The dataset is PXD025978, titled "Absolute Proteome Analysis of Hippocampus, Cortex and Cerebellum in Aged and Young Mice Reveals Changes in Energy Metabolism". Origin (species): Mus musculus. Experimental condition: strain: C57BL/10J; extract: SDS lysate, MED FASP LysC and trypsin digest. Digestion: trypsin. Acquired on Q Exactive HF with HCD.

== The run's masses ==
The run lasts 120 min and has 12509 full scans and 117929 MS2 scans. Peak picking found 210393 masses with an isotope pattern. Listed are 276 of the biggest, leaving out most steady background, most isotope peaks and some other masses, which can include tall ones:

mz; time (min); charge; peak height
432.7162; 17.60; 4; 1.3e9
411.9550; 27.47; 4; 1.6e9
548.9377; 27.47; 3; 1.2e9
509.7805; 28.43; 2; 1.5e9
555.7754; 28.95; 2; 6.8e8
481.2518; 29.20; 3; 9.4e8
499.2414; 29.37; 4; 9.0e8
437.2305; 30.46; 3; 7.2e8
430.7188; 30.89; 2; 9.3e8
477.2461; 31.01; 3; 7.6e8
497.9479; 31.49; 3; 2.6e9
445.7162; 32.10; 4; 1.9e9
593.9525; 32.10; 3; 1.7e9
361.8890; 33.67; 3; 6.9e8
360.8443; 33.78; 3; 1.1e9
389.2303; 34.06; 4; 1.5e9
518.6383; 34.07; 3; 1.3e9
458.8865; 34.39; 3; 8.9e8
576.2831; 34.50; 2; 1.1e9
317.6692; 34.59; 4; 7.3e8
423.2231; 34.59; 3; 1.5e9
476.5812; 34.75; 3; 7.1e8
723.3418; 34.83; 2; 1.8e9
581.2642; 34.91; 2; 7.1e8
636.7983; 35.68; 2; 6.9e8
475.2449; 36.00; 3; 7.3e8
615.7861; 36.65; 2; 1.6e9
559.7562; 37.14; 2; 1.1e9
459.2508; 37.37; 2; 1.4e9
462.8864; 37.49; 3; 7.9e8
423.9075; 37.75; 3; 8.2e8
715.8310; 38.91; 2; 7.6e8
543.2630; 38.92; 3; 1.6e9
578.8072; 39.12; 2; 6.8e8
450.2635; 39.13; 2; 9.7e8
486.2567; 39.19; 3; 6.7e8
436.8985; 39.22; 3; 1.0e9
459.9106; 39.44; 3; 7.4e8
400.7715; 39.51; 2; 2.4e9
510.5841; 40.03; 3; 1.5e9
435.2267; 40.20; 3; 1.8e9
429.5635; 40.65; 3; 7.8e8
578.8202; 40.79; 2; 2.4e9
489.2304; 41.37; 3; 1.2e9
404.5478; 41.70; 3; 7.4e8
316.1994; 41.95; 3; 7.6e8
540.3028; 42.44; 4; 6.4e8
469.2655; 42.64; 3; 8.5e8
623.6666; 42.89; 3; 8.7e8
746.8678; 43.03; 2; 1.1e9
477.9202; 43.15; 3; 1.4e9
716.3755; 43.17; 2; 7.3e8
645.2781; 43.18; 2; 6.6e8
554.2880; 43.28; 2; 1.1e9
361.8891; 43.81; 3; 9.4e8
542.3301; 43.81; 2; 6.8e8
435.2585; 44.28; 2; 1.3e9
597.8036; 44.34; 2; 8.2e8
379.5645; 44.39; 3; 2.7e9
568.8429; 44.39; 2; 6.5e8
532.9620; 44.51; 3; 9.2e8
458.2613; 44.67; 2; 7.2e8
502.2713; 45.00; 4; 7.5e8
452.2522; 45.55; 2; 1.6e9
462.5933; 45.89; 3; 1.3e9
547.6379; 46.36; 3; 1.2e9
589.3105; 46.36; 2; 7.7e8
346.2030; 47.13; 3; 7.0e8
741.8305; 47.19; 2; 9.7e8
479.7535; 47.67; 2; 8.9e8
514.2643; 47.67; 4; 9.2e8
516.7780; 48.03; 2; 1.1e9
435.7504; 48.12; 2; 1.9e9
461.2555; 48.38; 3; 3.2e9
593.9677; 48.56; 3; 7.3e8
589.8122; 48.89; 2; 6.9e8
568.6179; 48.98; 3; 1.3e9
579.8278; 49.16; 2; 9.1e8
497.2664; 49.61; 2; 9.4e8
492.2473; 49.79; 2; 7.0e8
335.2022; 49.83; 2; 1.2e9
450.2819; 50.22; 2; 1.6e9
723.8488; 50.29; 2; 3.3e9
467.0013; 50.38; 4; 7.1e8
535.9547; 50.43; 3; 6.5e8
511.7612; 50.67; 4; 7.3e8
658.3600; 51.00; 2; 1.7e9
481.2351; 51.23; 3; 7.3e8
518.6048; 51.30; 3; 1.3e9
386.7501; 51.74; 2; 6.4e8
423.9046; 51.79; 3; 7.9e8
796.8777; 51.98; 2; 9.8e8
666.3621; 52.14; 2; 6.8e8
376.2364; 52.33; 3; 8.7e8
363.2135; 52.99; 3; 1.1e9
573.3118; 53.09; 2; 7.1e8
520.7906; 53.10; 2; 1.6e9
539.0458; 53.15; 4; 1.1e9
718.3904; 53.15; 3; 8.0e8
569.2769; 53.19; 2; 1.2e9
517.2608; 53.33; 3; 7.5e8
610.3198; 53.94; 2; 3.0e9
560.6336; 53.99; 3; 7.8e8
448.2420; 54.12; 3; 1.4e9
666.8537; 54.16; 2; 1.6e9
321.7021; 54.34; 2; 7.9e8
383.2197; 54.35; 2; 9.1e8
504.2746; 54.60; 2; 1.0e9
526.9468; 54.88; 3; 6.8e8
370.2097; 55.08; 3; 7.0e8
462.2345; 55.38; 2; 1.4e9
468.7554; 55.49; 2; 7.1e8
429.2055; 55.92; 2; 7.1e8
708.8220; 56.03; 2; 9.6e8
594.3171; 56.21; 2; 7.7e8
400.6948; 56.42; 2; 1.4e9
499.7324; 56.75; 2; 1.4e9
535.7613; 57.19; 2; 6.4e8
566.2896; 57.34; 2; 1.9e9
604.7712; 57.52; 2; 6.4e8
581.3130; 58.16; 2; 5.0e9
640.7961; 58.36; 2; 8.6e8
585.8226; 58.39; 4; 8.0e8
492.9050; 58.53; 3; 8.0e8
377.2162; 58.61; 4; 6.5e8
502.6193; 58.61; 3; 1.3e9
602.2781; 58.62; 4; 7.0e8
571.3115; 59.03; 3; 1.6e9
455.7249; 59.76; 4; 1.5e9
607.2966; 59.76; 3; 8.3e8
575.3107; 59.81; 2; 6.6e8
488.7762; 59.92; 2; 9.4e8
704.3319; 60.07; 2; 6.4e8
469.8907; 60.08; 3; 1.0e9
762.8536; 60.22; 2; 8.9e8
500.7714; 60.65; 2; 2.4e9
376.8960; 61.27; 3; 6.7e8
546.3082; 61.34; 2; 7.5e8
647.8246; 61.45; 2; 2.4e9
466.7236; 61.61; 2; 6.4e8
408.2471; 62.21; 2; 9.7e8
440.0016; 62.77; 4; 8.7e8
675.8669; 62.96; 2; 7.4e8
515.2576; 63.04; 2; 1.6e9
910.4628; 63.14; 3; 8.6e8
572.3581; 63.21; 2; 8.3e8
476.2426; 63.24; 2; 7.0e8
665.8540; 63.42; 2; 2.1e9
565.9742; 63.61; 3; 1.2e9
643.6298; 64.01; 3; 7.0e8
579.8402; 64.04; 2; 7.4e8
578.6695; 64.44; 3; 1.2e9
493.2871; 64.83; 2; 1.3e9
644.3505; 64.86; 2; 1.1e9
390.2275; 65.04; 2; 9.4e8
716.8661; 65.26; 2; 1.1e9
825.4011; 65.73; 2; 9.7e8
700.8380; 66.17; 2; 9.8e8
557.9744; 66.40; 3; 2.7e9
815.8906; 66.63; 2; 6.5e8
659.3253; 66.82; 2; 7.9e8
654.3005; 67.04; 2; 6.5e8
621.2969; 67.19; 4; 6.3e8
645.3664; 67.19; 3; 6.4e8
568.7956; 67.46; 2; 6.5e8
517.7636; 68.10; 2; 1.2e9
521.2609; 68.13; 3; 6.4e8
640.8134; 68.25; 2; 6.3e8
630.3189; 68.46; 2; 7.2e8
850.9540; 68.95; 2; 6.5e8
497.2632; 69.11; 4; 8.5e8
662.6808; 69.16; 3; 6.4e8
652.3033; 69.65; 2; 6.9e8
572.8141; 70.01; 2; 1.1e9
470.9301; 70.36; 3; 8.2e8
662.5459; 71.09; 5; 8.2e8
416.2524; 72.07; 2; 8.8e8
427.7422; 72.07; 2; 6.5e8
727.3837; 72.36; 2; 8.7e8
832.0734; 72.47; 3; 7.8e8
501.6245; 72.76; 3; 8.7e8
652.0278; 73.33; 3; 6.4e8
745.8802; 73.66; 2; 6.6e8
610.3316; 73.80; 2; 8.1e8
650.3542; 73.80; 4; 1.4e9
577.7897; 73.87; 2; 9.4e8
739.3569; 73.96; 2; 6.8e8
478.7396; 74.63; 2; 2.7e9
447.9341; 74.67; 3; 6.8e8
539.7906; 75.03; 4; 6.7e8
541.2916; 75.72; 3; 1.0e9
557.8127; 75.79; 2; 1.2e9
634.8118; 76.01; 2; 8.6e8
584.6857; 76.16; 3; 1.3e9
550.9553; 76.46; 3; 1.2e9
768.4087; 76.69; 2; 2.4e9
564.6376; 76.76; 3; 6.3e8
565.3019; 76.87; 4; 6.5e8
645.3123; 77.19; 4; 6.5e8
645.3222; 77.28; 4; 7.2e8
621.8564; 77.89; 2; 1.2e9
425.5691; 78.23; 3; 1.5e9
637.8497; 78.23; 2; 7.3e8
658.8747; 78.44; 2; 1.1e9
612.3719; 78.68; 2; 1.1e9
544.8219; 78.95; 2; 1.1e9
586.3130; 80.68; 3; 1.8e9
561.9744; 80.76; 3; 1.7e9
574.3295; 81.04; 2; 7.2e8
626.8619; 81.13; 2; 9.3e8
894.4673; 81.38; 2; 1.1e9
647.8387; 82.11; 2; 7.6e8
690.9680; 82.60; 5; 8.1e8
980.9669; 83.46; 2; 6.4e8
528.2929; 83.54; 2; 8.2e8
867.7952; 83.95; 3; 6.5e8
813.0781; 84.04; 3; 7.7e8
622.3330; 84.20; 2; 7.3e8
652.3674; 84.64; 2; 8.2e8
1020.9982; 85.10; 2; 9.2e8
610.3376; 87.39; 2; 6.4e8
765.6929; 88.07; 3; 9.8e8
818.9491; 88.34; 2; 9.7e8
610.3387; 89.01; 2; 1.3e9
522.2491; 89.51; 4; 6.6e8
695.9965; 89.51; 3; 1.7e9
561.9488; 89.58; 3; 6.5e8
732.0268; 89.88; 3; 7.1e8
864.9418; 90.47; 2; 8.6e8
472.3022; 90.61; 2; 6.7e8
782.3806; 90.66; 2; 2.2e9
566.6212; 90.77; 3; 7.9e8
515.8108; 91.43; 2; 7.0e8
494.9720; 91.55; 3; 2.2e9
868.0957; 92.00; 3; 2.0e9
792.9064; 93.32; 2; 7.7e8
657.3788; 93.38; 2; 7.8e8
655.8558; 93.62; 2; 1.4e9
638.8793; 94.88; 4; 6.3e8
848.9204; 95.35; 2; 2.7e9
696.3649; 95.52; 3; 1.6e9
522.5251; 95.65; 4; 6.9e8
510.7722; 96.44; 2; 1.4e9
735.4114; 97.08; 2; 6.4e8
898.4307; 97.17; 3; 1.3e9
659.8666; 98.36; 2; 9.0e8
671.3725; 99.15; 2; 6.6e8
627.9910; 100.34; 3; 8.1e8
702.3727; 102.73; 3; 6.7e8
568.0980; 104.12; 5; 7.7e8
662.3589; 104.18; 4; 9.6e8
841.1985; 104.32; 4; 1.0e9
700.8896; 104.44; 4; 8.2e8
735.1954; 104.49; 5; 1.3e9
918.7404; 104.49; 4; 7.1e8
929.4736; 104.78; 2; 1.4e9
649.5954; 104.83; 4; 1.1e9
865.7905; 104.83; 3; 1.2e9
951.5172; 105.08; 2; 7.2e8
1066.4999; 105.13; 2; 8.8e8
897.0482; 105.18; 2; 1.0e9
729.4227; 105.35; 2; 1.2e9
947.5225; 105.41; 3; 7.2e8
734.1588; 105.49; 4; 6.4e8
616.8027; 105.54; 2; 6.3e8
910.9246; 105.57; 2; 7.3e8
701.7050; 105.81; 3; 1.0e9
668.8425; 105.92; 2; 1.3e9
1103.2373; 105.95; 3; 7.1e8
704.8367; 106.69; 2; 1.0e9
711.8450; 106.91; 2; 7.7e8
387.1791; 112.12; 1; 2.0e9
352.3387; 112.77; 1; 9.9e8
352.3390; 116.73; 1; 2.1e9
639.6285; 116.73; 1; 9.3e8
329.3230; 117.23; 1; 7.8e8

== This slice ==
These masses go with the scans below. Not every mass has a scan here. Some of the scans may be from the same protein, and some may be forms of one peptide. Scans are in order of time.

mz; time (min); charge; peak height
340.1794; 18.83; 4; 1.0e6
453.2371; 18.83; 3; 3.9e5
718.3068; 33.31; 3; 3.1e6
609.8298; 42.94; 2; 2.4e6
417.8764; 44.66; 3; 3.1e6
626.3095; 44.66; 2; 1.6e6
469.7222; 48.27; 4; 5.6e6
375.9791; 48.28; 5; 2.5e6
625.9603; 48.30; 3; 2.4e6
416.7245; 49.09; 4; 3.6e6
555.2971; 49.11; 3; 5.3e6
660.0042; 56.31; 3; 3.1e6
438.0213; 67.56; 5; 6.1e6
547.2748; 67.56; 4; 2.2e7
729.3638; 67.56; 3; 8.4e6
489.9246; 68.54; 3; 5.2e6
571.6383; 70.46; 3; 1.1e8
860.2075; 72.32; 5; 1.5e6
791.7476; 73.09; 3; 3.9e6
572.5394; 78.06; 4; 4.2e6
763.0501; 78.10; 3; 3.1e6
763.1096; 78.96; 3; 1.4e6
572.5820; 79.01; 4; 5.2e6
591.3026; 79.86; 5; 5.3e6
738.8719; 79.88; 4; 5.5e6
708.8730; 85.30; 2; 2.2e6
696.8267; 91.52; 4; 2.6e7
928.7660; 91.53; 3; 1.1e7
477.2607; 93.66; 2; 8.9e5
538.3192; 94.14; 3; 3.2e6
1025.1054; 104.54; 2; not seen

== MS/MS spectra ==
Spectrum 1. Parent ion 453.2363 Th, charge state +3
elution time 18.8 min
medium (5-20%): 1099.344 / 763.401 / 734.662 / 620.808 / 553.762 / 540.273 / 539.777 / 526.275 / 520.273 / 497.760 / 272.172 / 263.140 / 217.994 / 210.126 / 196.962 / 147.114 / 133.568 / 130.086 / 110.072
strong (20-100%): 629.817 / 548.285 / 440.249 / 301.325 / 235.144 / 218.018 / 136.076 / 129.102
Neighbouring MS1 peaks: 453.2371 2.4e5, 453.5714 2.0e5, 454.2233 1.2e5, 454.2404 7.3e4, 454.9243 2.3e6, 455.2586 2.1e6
Explained peaks: 272.172 is y2; 440.249 is y7++; 497.760 is y8++; 548.285 is y9++; 629.817 is y10++; 263.140 is b2; 763.401 is y6-NH3; 539.777 is y9-NH3++; 620.808 is y10-H2O++; 235.144 is a2; 110.072 is H immonium; 136.076 is Y immonium; 540.273 is y9-NH3++ iso1
Putative peptide: VYTDVNTHRPR
Assignment confidence: 0.99
From: Casein kinase II subunit alpha (Csnk2a1, Q60737)

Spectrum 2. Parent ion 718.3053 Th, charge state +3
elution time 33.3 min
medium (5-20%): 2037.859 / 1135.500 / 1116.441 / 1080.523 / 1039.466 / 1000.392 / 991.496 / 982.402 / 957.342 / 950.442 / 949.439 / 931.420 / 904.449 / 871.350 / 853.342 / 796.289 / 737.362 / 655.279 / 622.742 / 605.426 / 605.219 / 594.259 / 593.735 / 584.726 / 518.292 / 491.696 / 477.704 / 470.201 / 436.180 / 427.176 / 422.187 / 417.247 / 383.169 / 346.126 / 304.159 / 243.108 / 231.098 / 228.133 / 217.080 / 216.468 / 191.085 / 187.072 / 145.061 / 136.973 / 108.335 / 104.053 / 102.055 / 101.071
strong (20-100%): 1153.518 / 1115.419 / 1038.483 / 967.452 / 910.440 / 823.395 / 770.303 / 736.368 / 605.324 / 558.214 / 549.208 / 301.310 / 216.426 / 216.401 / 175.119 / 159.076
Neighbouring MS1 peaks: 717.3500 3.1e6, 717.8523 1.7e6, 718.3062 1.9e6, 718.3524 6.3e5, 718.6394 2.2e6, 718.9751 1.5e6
Explained peaks: 175.119 is y1; 304.159 is y2; 417.247 is y3; 518.292 is y4; 605.324 is y5; 736.368 is y6; 823.395 is y7; 910.440 is y8; 967.452 is y9; 1038.483 is y10; 1153.518 is y11; 159.076 is b2; 383.169 is b4; 470.201 is b5; 655.279 is b7; 770.303 is b8; 871.350 is b9; 436.180 is b9++; 1000.392 is b10; 1115.419 is b11; 558.214 is b11++; 593.735 is b12++; 949.439 is y9-H2O; 950.442 is y9-NH3; 1135.500 is y11-H2O; 853.342 is b9-H2O; 427.176 is b9-H2O++; 982.402 is b10-H2O; 491.696 is b10-H2O++; 549.208 is b11-H2O++; 584.726 is b12-H2O++; 145.061 is int. SG; 187.072 is int. DA; 217.080 is int. DT; 231.098 is int. TE; 346.126 is int. DTE; 101.071 is Q immonium; 102.055 is E immonium; 104.053 is M immonium
Putative peptide: SASHSGQDTEDAGSSMSTLER
Assignment confidence: 0.99
From: Netrin receptor DCC (Dcc, P70211)

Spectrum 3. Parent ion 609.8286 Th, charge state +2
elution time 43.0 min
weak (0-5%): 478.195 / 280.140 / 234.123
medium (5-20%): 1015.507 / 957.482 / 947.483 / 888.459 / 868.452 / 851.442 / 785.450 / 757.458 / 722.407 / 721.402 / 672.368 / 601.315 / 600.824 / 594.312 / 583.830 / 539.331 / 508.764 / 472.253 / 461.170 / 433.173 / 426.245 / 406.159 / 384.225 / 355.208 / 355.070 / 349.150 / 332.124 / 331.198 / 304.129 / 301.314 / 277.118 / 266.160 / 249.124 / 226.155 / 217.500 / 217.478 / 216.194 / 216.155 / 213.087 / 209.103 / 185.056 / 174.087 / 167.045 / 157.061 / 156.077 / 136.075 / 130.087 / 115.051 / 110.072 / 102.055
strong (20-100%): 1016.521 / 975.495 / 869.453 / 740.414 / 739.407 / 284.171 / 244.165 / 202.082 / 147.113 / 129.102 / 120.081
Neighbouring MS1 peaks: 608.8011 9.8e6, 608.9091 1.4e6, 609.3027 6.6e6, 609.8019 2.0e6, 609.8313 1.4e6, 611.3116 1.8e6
Explained peaks: 147.113 is y1; 244.165 is y2; 331.198 is y3; 472.253 is b4; 672.368 is b6; 785.450 is b7; 888.459 is b8; 975.495 is b9; 129.102 is y1-H2O; 130.087 is y1-NH3; 226.155 is y2-H2O; 384.225 is b7-H2O++; 957.482 is b9-H2O; 757.458 is a7; 600.824 is precursor-H2O++; 601.315 is precursor-NH3++
Putative peptide: RTVDVTICSPK
Assignment confidence: 0.99
From: Protocadherin-19 (Pcdh19, Q80TF3)
Likely also present: SNFEEALAAHK (2+), giving 202.082 is b2; 284.171 is y2; 349.150 is b3; 355.208 is y3; 426.245 is y4; 478.195 is b4; 539.331 is y5; 739.407 is y7; 868.452 is y8

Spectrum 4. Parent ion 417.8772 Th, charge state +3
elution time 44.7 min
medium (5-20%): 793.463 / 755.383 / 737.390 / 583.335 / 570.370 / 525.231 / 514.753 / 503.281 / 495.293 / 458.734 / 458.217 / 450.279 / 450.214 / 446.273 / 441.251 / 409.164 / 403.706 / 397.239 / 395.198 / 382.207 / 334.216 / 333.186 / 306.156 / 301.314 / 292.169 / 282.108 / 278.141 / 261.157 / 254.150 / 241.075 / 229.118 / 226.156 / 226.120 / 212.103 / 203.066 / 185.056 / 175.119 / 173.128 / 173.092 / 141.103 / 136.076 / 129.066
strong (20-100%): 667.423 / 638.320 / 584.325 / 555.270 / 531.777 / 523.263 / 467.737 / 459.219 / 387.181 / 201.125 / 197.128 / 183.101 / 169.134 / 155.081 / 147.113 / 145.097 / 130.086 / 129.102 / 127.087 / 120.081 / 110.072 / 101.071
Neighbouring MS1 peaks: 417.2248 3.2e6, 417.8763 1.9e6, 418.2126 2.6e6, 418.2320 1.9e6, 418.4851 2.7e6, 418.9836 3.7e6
Explained peaks: 147.113 is y1; 387.181 is y3; 458.217 is y4; 555.270 is y5; 278.141 is y5++; 755.383 is y7; 229.118 is b2; 129.102 is y1-H2O; 130.086 is y1-NH3; 201.125 is a2; 306.156 is int. PAH; 382.207 is int. LGPN; 409.164 is int. PAHC; 110.072 is H immonium
Putative peptide: DLGPNSIPAHCK
Assignment confidence: 0.99
From: Protocadherin-19 (Pcdh19, Q80TF3) (or a close relative)

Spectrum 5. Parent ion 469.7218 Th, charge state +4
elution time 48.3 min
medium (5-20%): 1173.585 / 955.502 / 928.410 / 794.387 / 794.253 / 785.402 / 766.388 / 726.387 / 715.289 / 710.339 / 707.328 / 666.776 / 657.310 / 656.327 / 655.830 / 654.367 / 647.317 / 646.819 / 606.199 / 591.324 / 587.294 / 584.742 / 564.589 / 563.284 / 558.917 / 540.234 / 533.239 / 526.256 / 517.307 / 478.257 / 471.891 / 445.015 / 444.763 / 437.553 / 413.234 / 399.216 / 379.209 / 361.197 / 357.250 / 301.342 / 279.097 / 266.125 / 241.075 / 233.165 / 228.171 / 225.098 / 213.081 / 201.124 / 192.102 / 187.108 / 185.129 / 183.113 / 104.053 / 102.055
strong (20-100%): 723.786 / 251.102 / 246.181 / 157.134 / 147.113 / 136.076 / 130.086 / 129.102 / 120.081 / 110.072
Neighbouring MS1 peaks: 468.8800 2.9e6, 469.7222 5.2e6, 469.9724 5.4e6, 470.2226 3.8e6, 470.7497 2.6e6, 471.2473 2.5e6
Explained peaks: 147.113 is y1; 246.181 is y2; 517.307 is y4; 654.367 is y5; 785.402 is y6; 955.502 is y8; 478.257 is y8++; 1173.585 is y10; 587.294 is y10++; 655.830 is y11++; 437.553 is y11+++; 707.328 is y12++; 471.891 is y12+++; 564.589 is y14+++; 185.129 is b2; 129.102 is y1-H2O; 130.086 is y1-NH3; 228.171 is y2-H2O; 646.819 is y11-H2O++; 647.317 is y11-NH3++; 157.134 is a2; 213.081 is int. CH-CO; 225.098 is int. HS; 241.075 is int. CH; 251.102 is int. DY-CO; 279.097 is int. DY; 540.234 is int. MHRD; 104.053 is M immonium; 110.072 is H immonium; 136.076 is Y immonium; 656.327 is y11++ iso1
Putative peptide: ALDYCHSMGIMHRDVK
Assignment confidence: 0.99
From: Casein kinase II subunit alpha (Csnk2a1, Q60737)

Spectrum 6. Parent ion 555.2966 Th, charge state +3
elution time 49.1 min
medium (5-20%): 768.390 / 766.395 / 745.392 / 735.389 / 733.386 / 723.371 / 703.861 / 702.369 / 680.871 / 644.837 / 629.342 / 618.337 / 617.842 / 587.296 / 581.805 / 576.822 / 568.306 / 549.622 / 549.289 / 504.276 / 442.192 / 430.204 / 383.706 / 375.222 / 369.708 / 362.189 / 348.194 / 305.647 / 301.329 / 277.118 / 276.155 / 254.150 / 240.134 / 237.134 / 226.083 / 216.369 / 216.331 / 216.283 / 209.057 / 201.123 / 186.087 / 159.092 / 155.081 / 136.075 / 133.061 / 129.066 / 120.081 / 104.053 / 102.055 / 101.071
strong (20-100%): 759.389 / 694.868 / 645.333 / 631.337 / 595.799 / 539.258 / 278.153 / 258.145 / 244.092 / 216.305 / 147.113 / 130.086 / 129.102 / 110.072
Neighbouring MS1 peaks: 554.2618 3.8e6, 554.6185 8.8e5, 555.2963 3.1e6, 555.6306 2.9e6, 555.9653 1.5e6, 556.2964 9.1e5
Explained peaks: 147.113 is y1; 276.155 is y2; 375.222 is y3; 617.842 is y11++; 703.861 is y13++; 430.204 is b4; 539.258 is b10++; 595.799 is b11++; 645.333 is b12++; 694.868 is b13++; 759.389 is b14++; 129.102 is y1-H2O; 130.086 is y1-NH3; 258.145 is y2-H2O; 549.289 is precursor-H2O+++; 549.622 is precursor-NH3+++; 102.055 is E immonium; 120.081 is F immonium
Putative peptide: TRGDGSRFAELVVEK
Assignment confidence: 0.99
From: Protocadherin-19 (Pcdh19, Q80TF3)

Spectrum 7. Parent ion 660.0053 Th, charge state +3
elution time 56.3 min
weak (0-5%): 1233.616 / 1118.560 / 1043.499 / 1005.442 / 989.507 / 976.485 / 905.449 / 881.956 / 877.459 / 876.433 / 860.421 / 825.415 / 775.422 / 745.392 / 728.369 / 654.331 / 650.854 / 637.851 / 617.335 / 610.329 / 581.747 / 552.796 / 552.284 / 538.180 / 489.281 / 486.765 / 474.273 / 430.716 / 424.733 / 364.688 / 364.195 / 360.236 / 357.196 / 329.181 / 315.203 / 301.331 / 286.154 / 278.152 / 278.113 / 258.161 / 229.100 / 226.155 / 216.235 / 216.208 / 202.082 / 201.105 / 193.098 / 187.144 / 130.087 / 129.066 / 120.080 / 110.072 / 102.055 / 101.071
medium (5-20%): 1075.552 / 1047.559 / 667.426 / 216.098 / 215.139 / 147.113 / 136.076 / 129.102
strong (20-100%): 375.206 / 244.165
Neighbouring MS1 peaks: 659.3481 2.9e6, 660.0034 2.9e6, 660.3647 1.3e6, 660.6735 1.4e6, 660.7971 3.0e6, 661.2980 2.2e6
Explained peaks: 147.113 is y1; 360.236 is y3; 489.281 is y4; 617.335 is y5; 745.392 is y6; 860.421 is y7; 430.716 is y7++; 825.415 is y13++; 881.956 is y14++; 216.098 is b2; 329.181 is b3; 357.196 is b6++; 1233.616 is b10; 129.102 is y1-H2O; 130.087 is y1-NH3; 728.369 is y6-NH3; 364.195 is y6-H2O++; 364.688 is y6-NH3++; 486.765 is b8-NH3++; 654.331 is precursor-NH3+++; 989.507 is precursor++; 101.071 is Q immonium; 102.055 is E immonium; 136.076 is Y immonium
Putative peptide: TNIIRDYLEDQQEGRK
Assignment confidence: 0.99
From: Squalene synthase (Fdft1, P53798)

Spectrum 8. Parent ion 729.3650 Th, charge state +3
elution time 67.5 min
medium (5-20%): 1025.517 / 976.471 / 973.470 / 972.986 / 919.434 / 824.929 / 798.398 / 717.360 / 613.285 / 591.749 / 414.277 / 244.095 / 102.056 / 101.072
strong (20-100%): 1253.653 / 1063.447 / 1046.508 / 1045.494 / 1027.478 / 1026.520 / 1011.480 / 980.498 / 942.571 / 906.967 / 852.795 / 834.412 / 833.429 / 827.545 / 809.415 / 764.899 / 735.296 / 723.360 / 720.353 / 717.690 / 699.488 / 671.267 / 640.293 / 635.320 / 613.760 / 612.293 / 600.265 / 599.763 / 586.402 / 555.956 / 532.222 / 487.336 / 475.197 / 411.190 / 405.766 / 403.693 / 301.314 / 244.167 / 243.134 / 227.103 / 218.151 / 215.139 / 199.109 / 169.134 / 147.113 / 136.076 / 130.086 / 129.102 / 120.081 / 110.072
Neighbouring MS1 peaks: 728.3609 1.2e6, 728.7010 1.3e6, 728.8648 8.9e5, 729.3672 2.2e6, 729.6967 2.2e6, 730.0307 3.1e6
Explained peaks: 147.113 is y1; 218.151 is y2; 487.336 is y4; 586.402 is y5; 699.488 is y6; 827.545 is y7; 414.277 is y7++; 942.571 is y8; 764.899 is y13++; 833.429 is y14++; 906.967 is y15++; 980.498 is y16++; 227.103 is b2; 129.102 is y1-H2O; 130.086 is y1-NH3; 405.766 is y7-NH3++; 640.293 is b5-H2O; 475.197 is b8-H2O++; 1063.447 is b9-H2O; 532.222 is b9-H2O++; 613.760 is b10-H2O++; 671.267 is b11-H2O++; 735.296 is b12-H2O++; 919.434 is b15-H2O++; 1011.480 is b17-H2O++; 102.056 is a1; 199.109 is a2; 723.360 is precursor-H2O+++; 244.095 is int. DQ; 101.072 is Q immonium; 110.072 is H immonium; 120.081 is F immonium; 136.076 is Y immonium
Putative peptide: EPFFHGHDNYDQLVRIAK
Assignment confidence: 0.99
From: Casein kinase II subunit alpha (Csnk2a1, Q60737)

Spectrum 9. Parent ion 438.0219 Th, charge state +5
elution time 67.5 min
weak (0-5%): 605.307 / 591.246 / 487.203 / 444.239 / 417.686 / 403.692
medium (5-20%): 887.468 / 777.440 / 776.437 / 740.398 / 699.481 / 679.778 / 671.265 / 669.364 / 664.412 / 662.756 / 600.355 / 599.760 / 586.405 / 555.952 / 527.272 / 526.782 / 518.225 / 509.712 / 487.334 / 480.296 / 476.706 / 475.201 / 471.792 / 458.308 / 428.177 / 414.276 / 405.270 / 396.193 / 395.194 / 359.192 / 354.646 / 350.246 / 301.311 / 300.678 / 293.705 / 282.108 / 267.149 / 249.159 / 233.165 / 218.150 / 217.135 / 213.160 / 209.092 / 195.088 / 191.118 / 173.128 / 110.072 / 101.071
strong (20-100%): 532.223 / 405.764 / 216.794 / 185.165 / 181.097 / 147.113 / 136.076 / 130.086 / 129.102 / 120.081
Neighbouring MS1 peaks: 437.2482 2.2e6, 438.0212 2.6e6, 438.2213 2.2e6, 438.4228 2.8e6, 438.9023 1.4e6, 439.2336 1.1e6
Same neutral mass as scan 8, at another charge and at about the same time. Shared peaks include scan 8's y1, y2, y4, y5, y6 and y7++.
Explained peaks: 147.113 is y1; 218.150 is y2; 487.334 is y4; 586.405 is y5; 293.705 is y5++; 699.481 is y6; 350.246 is y6++; 414.276 is y7++; 471.792 is y8++; 555.952 is y14+++; 129.102 is y1-H2O; 130.086 is y1-NH3; 405.764 is y7-NH3++; 209.092 is b2-H2O; 417.686 is b7-H2O++; 475.201 is b8-H2O++; 532.223 is b9-H2O++; 671.265 is b11-H2O++; 185.165 is int. LV-CO; 195.088 is int. HG; 213.160 is int. LV; 101.071 is Q immonium; 110.072 is H immonium; 120.081 is F immonium; 136.076 is Y immonium
Putative peptide: EPFFHGHDNYDQLVRIAK
Assignment confidence: 0.90
From: Casein kinase II subunit alpha (Csnk2a1, Q60737)

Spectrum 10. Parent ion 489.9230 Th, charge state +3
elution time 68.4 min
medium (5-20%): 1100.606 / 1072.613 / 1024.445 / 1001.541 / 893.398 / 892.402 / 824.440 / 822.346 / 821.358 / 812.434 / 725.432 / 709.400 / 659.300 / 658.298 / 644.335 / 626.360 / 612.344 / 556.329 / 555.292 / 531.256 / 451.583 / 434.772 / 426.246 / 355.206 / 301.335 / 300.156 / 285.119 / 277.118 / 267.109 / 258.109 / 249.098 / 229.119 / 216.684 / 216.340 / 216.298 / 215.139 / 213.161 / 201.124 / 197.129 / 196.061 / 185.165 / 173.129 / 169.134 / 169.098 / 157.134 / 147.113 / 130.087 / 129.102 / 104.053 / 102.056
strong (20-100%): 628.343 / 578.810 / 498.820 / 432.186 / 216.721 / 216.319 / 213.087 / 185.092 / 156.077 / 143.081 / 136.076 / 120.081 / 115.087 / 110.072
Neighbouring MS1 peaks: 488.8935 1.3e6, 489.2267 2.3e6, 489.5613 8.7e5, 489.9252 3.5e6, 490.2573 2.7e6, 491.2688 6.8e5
Explained peaks: 156.077 is y1; 285.119 is y2; 432.186 is y3; 531.256 is y4; 644.335 is y5; 812.434 is y7; 578.810 is y10++; 628.343 is y11++; 451.583 is y12+++; 213.087 is b2; 555.292 is b5; 267.109 is y2-H2O; 185.092 is a2; 169.098 is int. PA; 169.134 is int. PV-CO; 185.165 is int. LV-CO; 197.129 is int. PV; 213.161 is int. LV; 277.118 is int. FE; 426.246 is int. RTPA; 102.056 is E immonium; 110.072 is H immonium; 120.081 is F immonium
Putative peptide: DPVSRTPALVFEH
Assignment confidence: 0.99
From: Casein kinase II subunit alpha (Csnk2a1, Q60737)

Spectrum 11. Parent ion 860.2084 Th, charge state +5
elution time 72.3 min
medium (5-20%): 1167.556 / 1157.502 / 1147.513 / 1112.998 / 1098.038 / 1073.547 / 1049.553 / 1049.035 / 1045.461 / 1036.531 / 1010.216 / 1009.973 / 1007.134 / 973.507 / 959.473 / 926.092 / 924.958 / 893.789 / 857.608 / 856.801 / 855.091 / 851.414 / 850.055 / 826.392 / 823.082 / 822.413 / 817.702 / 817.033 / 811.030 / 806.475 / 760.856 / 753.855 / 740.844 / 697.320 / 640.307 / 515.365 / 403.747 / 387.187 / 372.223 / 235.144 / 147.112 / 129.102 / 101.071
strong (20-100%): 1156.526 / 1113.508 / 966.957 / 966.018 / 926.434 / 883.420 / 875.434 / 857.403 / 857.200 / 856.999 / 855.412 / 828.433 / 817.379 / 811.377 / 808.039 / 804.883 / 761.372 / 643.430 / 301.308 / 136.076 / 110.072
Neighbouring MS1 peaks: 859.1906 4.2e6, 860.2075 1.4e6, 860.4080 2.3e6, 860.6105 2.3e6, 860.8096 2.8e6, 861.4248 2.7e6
Explained peaks: 147.112 is y1; 515.365 is y4; 643.430 is y5; 806.475 is y6; 403.747 is y6++; 1036.531 is y8; 761.372 is y12++; 875.434 is y14++; 924.958 is y15++; 966.957 is b15++; 1112.998 is b17++; 1156.526 is b18++; 817.033 is b19+++; 850.055 is b20+++; 926.092 is b22+++; 1007.134 is b24+++; 129.102 is y1-H2O; 817.379 is y13-NH3++; 1147.513 is b18-H2O++; 235.144 is a2; 856.801 is precursor-NH3^5; 101.071 is Q immonium; 110.072 is H immonium; 136.076 is Y immonium; 856.999 is precursor-NH3^5 iso1; 857.200 is precursor-NH3^5 iso2; 857.403 is precursor-NH3^5 iso3; 926.434 is b22+++ iso1; 1113.508 is b17++ iso1
Putative peptide: VYTDVNTHRPREYWDYESHVVEWGNQDDYQLVRK
Assignment confidence: 0.90
From: Casein kinase II subunit alpha (Csnk2a1, Q60737)

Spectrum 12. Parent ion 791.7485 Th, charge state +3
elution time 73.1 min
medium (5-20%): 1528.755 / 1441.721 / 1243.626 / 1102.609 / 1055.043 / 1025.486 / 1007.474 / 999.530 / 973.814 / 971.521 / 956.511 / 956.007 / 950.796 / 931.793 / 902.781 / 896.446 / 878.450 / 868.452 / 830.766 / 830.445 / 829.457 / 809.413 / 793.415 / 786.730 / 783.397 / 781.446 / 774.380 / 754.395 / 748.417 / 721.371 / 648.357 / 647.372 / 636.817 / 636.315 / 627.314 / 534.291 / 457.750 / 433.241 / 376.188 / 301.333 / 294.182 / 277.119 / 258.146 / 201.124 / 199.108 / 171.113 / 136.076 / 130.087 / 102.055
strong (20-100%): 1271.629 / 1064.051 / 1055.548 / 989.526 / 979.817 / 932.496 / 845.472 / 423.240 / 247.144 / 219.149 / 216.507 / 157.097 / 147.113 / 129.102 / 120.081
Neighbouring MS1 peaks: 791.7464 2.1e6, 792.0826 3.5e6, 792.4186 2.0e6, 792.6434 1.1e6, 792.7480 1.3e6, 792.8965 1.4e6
Explained peaks: 147.113 is y1; 433.241 is y4; 534.291 is y5; 647.372 is y6; 748.417 is y7; 845.472 is y8; 423.240 is y8++; 932.496 is y9; 989.526 is y10; 1102.609 is y11; 956.007 is y18++; 999.530 is y19++; 1064.051 is y20++; 247.144 is b2; 376.188 is b3; 829.457 is b7; 1055.548 is b9; 1271.629 is b11; 636.315 is b11++; 1441.721 is b13; 721.371 is b13++; 1528.755 is b14; 129.102 is y1-H2O; 130.087 is y1-NH3; 258.146 is y2-NH3; 457.750 is y9-H2O++; 971.521 is y10-H2O; 1055.043 is y20-H2O++; 627.314 is b11-H2O++; 219.149 is a2; 1243.626 is a11; 171.113 is int. LG; 199.108 is int. PT; 102.055 is E immonium; 120.081 is F immonium; 636.817 is b11++ iso1; 956.511 is y18++ iso1
Putative peptide: FVESPRIPESELGSPTLTSAQK
Assignment confidence: 0.99
From: Tetratricopeptide repeat, ankyrin repeat and coiled-coil containing 2 (Tanc2, A0A140LJD2)

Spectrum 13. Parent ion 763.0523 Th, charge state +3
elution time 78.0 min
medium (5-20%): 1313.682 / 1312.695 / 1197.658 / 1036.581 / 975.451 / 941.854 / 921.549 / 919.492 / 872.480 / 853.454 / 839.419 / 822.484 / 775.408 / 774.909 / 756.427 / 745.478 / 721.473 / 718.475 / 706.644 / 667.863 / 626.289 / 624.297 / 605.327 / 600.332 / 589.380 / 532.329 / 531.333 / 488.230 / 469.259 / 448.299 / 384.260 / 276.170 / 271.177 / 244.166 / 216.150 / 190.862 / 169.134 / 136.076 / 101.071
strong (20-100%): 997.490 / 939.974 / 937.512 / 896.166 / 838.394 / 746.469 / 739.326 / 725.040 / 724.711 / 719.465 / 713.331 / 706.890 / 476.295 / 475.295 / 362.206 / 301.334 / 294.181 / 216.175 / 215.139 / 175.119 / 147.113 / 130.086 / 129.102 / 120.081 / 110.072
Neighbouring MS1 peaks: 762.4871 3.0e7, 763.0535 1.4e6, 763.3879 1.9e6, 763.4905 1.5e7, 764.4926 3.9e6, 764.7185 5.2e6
Explained peaks: 147.113 is y1; 294.181 is y2; 624.297 is y5; 739.326 is y6; 838.394 is y7; 975.451 is y8; 488.230 is y8++; 626.289 is y10++; 724.711 is y19+++; 937.512 is b9; 469.259 is b9++; 1036.581 is b10; 1312.695 is b12; 774.909 is b14++; 939.974 is b17++; 997.490 is b18++; 129.102 is y1-H2O; 130.086 is y1-NH3; 276.170 is y2-H2O; 919.492 is b9-H2O; 110.072 is H immonium; 120.081 is F immonium; 725.040 is y19+++ iso1; 775.408 is b14++ iso1
Putative peptide: DPVSRTPALVFEHVN[+0.9840]NTDFK
Assignment confidence: 0.85
Could also be: another sequence or form, 0.15
From: Casein kinase II subunit alpha (Csnk2a1, Q60737)

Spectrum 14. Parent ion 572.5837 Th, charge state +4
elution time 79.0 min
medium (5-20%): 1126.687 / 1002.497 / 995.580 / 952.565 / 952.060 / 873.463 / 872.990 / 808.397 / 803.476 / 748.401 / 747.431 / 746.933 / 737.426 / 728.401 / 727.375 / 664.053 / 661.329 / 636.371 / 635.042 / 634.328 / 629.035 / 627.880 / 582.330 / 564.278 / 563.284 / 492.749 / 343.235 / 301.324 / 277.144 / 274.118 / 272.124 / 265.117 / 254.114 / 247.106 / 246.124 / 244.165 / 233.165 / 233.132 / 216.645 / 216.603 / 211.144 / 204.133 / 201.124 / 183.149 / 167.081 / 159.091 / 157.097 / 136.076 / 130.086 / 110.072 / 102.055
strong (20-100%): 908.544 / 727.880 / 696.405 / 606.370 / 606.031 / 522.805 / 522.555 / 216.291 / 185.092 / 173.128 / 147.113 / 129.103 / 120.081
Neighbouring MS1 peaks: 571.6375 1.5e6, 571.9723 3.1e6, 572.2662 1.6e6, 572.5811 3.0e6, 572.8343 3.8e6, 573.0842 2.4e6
Explained peaks: 147.113 is y1; 343.235 is y3; 1126.687 is y10; 627.880 is y11++; 696.405 is y12++; 746.933 is y13++; 803.476 is y14++; 908.544 is y16++; 606.031 is y16+++; 952.060 is y17++; 635.042 is y17+++; 995.580 is y18++; 664.053 is y18+++; 522.555 is y19++++; 201.124 is b2; 129.103 is y1-H2O; 130.086 is y1-NH3; 173.128 is a2; 254.114 is int. PSS-H2O; 272.124 is int. PSS; 110.072 is H immonium; 522.805 is y19++++ iso1; 606.370 is y16+++ iso1; 747.431 is y13++ iso1; 952.565 is y17++ iso1
Putative peptide: SLPSSPLLTHQSISVRLQPVK
Assignment confidence: 0.99
From: Tetratricopeptide repeat, ankyrin repeat and coiled-coil containing 2 (Tanc2, A0A140LJD2)

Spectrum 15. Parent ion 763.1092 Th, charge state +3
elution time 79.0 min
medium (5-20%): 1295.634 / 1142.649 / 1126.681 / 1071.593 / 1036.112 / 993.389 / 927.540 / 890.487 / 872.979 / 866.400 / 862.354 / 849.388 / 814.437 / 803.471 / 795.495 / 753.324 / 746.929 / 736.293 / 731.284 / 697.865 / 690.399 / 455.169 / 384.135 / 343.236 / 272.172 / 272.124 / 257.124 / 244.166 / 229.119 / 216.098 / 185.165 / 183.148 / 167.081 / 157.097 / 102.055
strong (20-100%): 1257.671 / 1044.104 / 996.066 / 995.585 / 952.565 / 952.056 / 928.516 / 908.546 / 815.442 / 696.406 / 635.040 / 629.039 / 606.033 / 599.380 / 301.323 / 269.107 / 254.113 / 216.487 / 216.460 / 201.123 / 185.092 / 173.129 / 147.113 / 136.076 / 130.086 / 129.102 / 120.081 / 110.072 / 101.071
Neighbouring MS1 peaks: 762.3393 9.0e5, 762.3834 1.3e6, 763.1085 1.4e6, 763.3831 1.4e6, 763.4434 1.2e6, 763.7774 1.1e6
Same neutral mass as scan 14, at another charge and at about the same time. Shared peaks include scan 14's y3, y10, y12++, y13++, y14++, y16++, y17++ and y18++.
Explained peaks: 147.113 is y1; 343.236 is y3; 1126.681 is y10; 696.406 is y12++; 746.929 is y13++; 803.471 is y14++; 908.546 is y16++; 952.056 is y17++; 995.585 is y18++; 1044.104 is y19++; 201.123 is b2; 129.102 is y1-H2O; 130.086 is y1-NH3; 173.129 is a2; 254.113 is int. PSS-H2O; 272.124 is int. PSS; 101.071 is Q immonium; 110.072 is H immonium; 952.565 is y17++ iso1
Putative peptide: SLPSSPLLTHQSISVRLQPVK
Assignment confidence: 0.99
From: Tetratricopeptide repeat, ankyrin repeat and coiled-coil containing 2 (Tanc2, A0A140LJD2)

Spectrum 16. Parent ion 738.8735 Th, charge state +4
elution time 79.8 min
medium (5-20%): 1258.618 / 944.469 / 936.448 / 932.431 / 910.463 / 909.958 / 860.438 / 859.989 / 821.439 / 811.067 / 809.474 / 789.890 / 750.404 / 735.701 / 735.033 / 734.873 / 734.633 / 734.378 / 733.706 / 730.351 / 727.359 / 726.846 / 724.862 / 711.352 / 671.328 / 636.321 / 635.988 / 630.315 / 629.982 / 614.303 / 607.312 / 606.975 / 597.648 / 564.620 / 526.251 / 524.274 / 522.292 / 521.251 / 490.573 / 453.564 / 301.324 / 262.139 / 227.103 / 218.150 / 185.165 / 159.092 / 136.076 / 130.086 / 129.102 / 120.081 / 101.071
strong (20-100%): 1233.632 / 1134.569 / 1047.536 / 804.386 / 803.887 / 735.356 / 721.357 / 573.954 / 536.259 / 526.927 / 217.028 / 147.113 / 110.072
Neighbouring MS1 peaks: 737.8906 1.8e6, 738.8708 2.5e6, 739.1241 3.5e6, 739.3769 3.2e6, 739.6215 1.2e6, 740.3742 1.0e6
Explained peaks: 147.113 is y1; 262.139 is y2; 522.292 is y4; 750.404 is y6; 821.439 is y7; 1047.536 is y9; 524.274 is y9++; 1134.569 is y10; 1233.632 is y11; 614.303 is b9++; 671.328 is b10++; 735.356 is b11++; 490.573 is b11+++; 803.887 is b12++; 536.259 is b12+++; 573.954 is b13+++; 909.958 is b14++; 606.975 is b14+++; 635.988 is b15+++; 711.352 is b17+++; 735.033 is b18+++; 811.067 is b20+++; 129.102 is y1-H2O; 130.086 is y1-NH3; 726.846 is b11-NH3++; 944.469 is b15-H2O++; 734.378 is precursor-H2O++++; 227.103 is int. PE; 526.251 is int. PEALD; 101.071 is Q immonium; 110.072 is H immonium; 120.081 is F immonium; 159.092 is W immonium; 607.312 is b14+++ iso1; 636.321 is b15+++ iso1; 734.633 is precursor-H2O++++ iso1; 804.386 is b12++ iso1; 910.463 is b14++ iso1
Putative peptide: RWERFVHSENQHLVSPEALDFLDK
Assignment confidence: 0.99
From: Casein kinase II subunit alpha (Csnk2a1, Q60737)

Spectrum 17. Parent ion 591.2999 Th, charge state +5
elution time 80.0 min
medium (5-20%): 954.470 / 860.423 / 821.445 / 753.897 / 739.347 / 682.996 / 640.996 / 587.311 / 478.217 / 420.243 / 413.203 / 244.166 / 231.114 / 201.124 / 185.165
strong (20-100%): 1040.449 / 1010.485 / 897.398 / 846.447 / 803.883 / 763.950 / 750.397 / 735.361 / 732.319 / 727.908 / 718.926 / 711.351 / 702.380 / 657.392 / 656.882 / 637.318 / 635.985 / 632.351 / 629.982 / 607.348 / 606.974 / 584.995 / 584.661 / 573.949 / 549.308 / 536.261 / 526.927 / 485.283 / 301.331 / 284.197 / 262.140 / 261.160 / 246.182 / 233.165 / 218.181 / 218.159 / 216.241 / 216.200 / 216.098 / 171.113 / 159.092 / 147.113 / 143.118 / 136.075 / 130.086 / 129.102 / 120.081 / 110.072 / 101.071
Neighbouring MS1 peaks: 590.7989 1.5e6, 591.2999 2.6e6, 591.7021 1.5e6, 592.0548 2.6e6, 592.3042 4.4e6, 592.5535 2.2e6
The same neutral mass as scan 16, in a different charge state and at about the same time. Shared peaks include scan 16's b13+++, b14+++, b15+++, b17+++, y1, y2, y6 and y7.
Explained peaks: 147.113 is y1; 262.140 is y2; 637.318 is y5; 750.397 is y6; 821.445 is y7; 735.361 is b11++; 803.883 is b12++; 536.261 is b12+++; 860.423 is b13++; 573.949 is b13+++; 606.974 is b14+++; 635.985 is b15+++; 711.351 is b17+++; 129.102 is y1-H2O; 130.086 is y1-NH3; 413.203 is int. VSPE; 101.071 is Q immonium; 110.072 is H immonium; 120.081 is F immonium; 159.092 is W immonium
Putative peptide: RWERFVHSENQHLVSPEALDFLDK
Assignment confidence: 0.90
From: Casein kinase II subunit alpha (Csnk2a1, Q60737)

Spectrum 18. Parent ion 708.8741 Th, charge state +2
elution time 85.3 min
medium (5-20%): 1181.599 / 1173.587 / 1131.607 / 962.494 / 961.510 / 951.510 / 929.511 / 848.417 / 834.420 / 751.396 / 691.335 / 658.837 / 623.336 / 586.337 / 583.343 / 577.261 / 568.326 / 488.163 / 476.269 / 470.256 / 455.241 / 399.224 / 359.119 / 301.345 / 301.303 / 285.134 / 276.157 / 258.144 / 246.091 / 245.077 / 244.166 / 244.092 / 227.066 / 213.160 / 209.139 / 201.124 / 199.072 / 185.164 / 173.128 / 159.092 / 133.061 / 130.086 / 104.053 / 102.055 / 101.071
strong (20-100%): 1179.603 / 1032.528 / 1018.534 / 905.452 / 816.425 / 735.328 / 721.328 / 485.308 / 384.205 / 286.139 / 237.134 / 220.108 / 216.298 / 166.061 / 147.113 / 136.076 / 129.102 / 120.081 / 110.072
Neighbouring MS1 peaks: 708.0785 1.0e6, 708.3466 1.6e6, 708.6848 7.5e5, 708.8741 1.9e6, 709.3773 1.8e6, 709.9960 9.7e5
Explained peaks: 147.113 is y1; 276.157 is y2; 577.261 is y4; 735.328 is y6; 848.417 is y7; 961.510 is y8; 1032.528 is y9; 1179.603 is y10; 658.837 is y11++; 237.134 is b2; 384.205 is b3; 455.241 is b4; 568.326 is b5; 129.102 is y1-H2O; 130.086 is y1-NH3; 258.144 is y2-H2O; 209.139 is a2; 227.066 is int. DE-H2O; 245.077 is int. DE; 285.134 is int. HF; 102.055 is E immonium; 110.072 is H immonium; 120.081 is F immonium; 159.092 is W immonium
Putative peptide: VHFALLGTWDEK via the M+1 peak
Assignment confidence: 0.90
From: Oxysterol-binding protein 1 (Osbp, Q3B7Z2)
Likely also present: DGLILALGMDDRK (2+), giving 286.139 is b3; 399.224 is b4; 583.343 is b6; 721.328 is y6; 834.420 is y7; 905.452 is y8; 1018.534 is y9

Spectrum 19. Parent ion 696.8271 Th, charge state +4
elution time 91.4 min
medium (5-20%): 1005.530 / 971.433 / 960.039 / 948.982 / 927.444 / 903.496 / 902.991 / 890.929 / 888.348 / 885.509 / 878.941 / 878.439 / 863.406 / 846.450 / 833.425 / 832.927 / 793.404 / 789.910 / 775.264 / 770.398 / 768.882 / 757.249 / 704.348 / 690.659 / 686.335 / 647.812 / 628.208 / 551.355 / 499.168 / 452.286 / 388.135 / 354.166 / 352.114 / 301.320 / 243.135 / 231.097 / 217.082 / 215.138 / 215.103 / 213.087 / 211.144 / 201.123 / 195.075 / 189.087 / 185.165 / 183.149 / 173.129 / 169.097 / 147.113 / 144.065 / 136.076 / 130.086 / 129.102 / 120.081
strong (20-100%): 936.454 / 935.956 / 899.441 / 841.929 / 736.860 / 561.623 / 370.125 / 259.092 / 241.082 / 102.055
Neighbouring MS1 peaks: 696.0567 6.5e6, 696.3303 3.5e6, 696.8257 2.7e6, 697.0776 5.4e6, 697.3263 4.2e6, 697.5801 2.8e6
Explained peaks: 147.113 is y1; 686.335 is y11++; 736.860 is y12++; 793.404 is y13++; 841.929 is y14++; 561.623 is y14+++; 899.441 is y15++; 948.982 is y16++; 259.092 is b2; 388.135 is b3; 775.264 is b6; 888.348 is b7; 129.102 is y1-H2O; 130.086 is y1-NH3; 832.927 is y14-H2O++; 890.929 is y15-NH3++; 241.082 is b2-H2O; 370.125 is b3-H2O; 499.168 is b4-H2O; 628.208 is b5-H2O; 757.249 is b6-H2O; 102.055 is a1; 231.097 is a2; 173.129 is int. TV-CO; 183.149 is int. PL-CO; 201.123 is int. TV; 211.144 is int. PL; 213.087 is int. DP; 215.103 is int. VD; 215.138 is int. LT; 243.135 is int. EL; 833.425 is y14-H2O++ iso1
Putative peptide: EEEEEELVDPLTTVREHCEQLEK
Assignment confidence: 0.90
From: Cytochrome b-c1 complex subunit 6, mitochondrial (Uqcrh, P99028)

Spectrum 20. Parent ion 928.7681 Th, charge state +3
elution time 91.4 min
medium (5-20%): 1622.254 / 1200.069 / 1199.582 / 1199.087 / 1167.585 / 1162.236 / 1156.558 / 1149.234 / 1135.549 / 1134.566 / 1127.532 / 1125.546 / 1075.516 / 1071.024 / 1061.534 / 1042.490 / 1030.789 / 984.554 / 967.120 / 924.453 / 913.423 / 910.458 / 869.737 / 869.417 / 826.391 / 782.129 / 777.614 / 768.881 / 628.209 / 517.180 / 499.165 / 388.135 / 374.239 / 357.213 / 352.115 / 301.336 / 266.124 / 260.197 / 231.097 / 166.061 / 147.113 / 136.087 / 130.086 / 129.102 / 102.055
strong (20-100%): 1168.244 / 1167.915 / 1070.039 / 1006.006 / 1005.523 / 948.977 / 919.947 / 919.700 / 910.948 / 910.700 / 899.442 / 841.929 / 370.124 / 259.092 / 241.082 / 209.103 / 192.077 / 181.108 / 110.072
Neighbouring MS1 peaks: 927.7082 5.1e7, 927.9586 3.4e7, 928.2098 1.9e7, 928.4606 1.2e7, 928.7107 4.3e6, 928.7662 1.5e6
Same neutral mass as scan 19, in a different charge state and at about the same time. Shared peaks include scan 19's b2, b3, y1, y14++, y15++ and y16++.
Explained peaks: 147.113 is y1; 841.929 is y14++; 899.442 is y15++; 948.977 is y16++; 1005.523 is y17++; 1070.039 is y18++; 1134.566 is y19++; 1199.087 is y20++; 259.092 is b2; 388.135 is b3; 517.180 is b4; 129.102 is y1-H2O; 130.086 is y1-NH3; 1061.534 is y18-NH3++; 1125.546 is y19-H2O++; 241.082 is b2-H2O; 370.124 is b3-H2O; 499.165 is b4-H2O; 628.209 is b5-H2O; 102.055 is a1; 231.097 is a2; 110.072 is H immonium; 1199.582 is y20++ iso1
Putative peptide: EEEEEELVDPLTTVREHCEQLEK
Assignment confidence: 0.90
From: Cytochrome b-c1 complex subunit 6, mitochondrial (Uqcrh, P99028)

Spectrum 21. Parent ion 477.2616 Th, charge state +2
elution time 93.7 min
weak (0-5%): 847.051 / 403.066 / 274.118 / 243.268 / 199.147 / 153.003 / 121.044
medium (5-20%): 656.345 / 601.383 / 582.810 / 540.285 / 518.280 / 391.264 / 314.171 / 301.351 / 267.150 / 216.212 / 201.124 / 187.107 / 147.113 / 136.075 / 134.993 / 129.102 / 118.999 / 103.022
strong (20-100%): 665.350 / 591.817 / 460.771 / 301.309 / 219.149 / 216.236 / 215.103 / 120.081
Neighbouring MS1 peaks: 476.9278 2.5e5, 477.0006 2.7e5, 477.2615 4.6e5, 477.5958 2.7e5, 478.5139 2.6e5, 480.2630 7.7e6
Explained peaks: none made
Putative peptide: unknown

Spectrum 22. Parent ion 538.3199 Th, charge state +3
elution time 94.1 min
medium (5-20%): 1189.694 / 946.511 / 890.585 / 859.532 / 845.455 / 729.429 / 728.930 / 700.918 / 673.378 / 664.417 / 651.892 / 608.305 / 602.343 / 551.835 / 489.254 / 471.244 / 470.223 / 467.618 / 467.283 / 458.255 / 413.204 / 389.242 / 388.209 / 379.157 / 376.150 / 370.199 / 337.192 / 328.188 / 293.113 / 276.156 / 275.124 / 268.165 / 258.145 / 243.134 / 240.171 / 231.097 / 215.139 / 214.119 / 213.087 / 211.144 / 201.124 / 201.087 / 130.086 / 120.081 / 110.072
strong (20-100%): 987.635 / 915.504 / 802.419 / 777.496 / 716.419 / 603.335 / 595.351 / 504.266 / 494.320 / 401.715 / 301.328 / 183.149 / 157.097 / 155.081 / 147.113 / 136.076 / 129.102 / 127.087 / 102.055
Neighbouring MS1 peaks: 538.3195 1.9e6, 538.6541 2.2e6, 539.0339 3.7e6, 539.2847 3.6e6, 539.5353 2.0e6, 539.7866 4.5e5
Explained peaks: 147.113 is y1; 664.417 is y5; 777.496 is y6; 890.585 is y7; 987.635 is y8; 494.320 is y8++; 551.835 is y9++; 1189.694 is y10; 595.351 is y10++; 651.892 is y11++; 467.283 is y12+++; 728.930 is y13++; 157.097 is b2; 214.119 is b3; 130.086 is y1-NH3; 608.305 is b7-H2O; 129.102 is a2; 268.165 is int. GPL; 413.204 is int. PLSD; 120.081 is F immonium; 467.618 is y12+++ iso1; 729.429 is y13++ iso1
Putative peptide: GVGPLSDPILFRTLK
Assignment confidence: 0.99
From: Netrin receptor DCC (Dcc, P70211)
Likely also present: HHITIAEIYETELVDIEK (4+), giving 275.124 is b2; 276.156 is y2; 388.209 is b3; 389.242 is y3; 489.254 is b4; 504.266 is y4; 602.343 is b5; 603.335 is y5; 673.378 is b6; 716.419 is y6; 802.419 is b7; 915.504 is b8; 946.511 is y8

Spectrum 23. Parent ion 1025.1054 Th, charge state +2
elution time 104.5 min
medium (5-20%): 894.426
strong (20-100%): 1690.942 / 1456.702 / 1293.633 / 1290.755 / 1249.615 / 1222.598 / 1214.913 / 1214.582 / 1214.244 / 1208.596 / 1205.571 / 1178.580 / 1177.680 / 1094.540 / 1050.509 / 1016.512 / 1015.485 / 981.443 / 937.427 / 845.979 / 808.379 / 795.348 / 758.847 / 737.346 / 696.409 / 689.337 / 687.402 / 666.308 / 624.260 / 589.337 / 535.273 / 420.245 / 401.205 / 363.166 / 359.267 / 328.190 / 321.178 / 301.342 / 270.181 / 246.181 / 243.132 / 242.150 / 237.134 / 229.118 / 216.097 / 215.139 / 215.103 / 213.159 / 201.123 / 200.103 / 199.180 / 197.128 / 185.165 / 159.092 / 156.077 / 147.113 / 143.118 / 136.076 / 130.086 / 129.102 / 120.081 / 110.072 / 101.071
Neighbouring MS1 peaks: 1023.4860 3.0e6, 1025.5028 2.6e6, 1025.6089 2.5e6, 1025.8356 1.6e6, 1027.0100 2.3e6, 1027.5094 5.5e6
Explained peaks: 147.113 is y1; 246.181 is y2; 359.267 is y3; 1177.680 is b11; 589.337 is b11++; 1290.755 is b12; 696.409 is b13++; 1690.942 is b16; 845.979 is b16++; 129.102 is y1-H2O; 130.086 is y1-NH3; 687.402 is b13-H2O++; 199.180 is a2
Putative peptide: ILENLRGGPNIITLADIVK
Assignment confidence: 0.90
From: Casein kinase II subunit alpha (Csnk2a1, Q60737)

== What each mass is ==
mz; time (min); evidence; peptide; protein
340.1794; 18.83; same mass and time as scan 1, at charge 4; VYTDVNTHRPR; Csnk2a1
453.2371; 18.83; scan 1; VYTDVNTHRPR; Csnk2a1
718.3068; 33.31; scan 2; SASHSGQDTEDAGSSMSTLER; Dcc
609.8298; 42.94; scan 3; RTVDVTICSPK; Pcdh19
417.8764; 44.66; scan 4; DLGPNSIPAHCK; Pcdh19 (or a close relative)
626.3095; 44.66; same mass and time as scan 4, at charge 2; DLGPNSIPAHCK; Pcdh19 (or a close relative)
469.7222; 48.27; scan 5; ALDYCHSMGIMHRDVK; Csnk2a1
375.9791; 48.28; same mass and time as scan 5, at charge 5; ALDYCHSMGIMHRDVK; Csnk2a1
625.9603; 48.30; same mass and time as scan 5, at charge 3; ALDYCHSMGIMHRDVK; Csnk2a1
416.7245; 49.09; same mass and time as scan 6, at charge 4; TRGDGSRFAELVVEK; Pcdh19
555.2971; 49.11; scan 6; TRGDGSRFAELVVEK; Pcdh19
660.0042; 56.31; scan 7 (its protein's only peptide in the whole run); TNIIRDYLEDQQEGRK; Fdft1 (rests on one peptide)
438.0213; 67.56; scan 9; EPFFHGHDNYDQLVRIAK; Csnk2a1
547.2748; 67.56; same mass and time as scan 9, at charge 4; EPFFHGHDNYDQLVRIAK; Csnk2a1
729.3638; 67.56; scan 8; EPFFHGHDNYDQLVRIAK; Csnk2a1
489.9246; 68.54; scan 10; DPVSRTPALVFEH; Csnk2a1
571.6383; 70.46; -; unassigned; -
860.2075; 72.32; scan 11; VYTDVNTHRPREYWDYESHVVEWGNQDDYQLVRK; Csnk2a1
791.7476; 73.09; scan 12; FVESPRIPESELGSPTLTSAQK; Tanc2
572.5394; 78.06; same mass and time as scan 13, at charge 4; DPVSRTPALVFEHVN[+0.9840]NTDFK; Csnk2a1
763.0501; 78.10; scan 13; DPVSRTPALVFEHVN[+0.9840]NTDFK; Csnk2a1
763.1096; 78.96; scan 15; SLPSSPLLTHQSISVRLQPVK; Tanc2
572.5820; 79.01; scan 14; SLPSSPLLTHQSISVRLQPVK; Tanc2
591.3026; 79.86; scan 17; RWERFVHSENQHLVSPEALDFLDK; Csnk2a1
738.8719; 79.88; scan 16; RWERFVHSENQHLVSPEALDFLDK; Csnk2a1
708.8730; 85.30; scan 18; VHFALLGTWDEK via the M+1 peak; Osbp
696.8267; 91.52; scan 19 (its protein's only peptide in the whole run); EEEEEELVDPLTTVREHCEQLEK; Uqcrh (rests on one peptide)
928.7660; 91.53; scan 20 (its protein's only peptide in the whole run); EEEEEELVDPLTTVREHCEQLEK; Uqcrh (rests on one peptide)
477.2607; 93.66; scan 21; unassigned; -
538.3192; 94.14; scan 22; GVGPLSDPILFRTLK; Dcc
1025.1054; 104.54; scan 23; ILENLRGGPNIITLADIVK; Csnk2a1

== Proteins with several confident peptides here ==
- Scans 1, 5, 8, 9, 10, 11, 13, 16, 17 and 23: 8 peptides of Casein kinase II subunit alpha (Csnk2a1, Q60737). These scans cover residues 11-44, 84-122, 143-158, 230-247 and 280-303 of its 391 residues.
- Scans 2 and 22: 2 peptides of Netrin receptor DCC (Dcc, P70211). These scans cover residues 1029-1043 and 1202-1222 of its 1447 residues.
- Scans 3, 4 and 6: 3 peptides of Protocadherin-19 (Pcdh19, Q80TF3). These scans cover residues 180-194, 320-331 and 1037-1047 of its 1145 residues. 1 of the peptides could also come from a close relative.
- Scans 12, 14 and 15: 2 peptides of Tetratricopeptide repeat, ankyrin repeat and coiled-coil containing 2 (Tanc2, A0A140LJD2). These scans cover residues 61-81 and 92-113 of its 152 residues.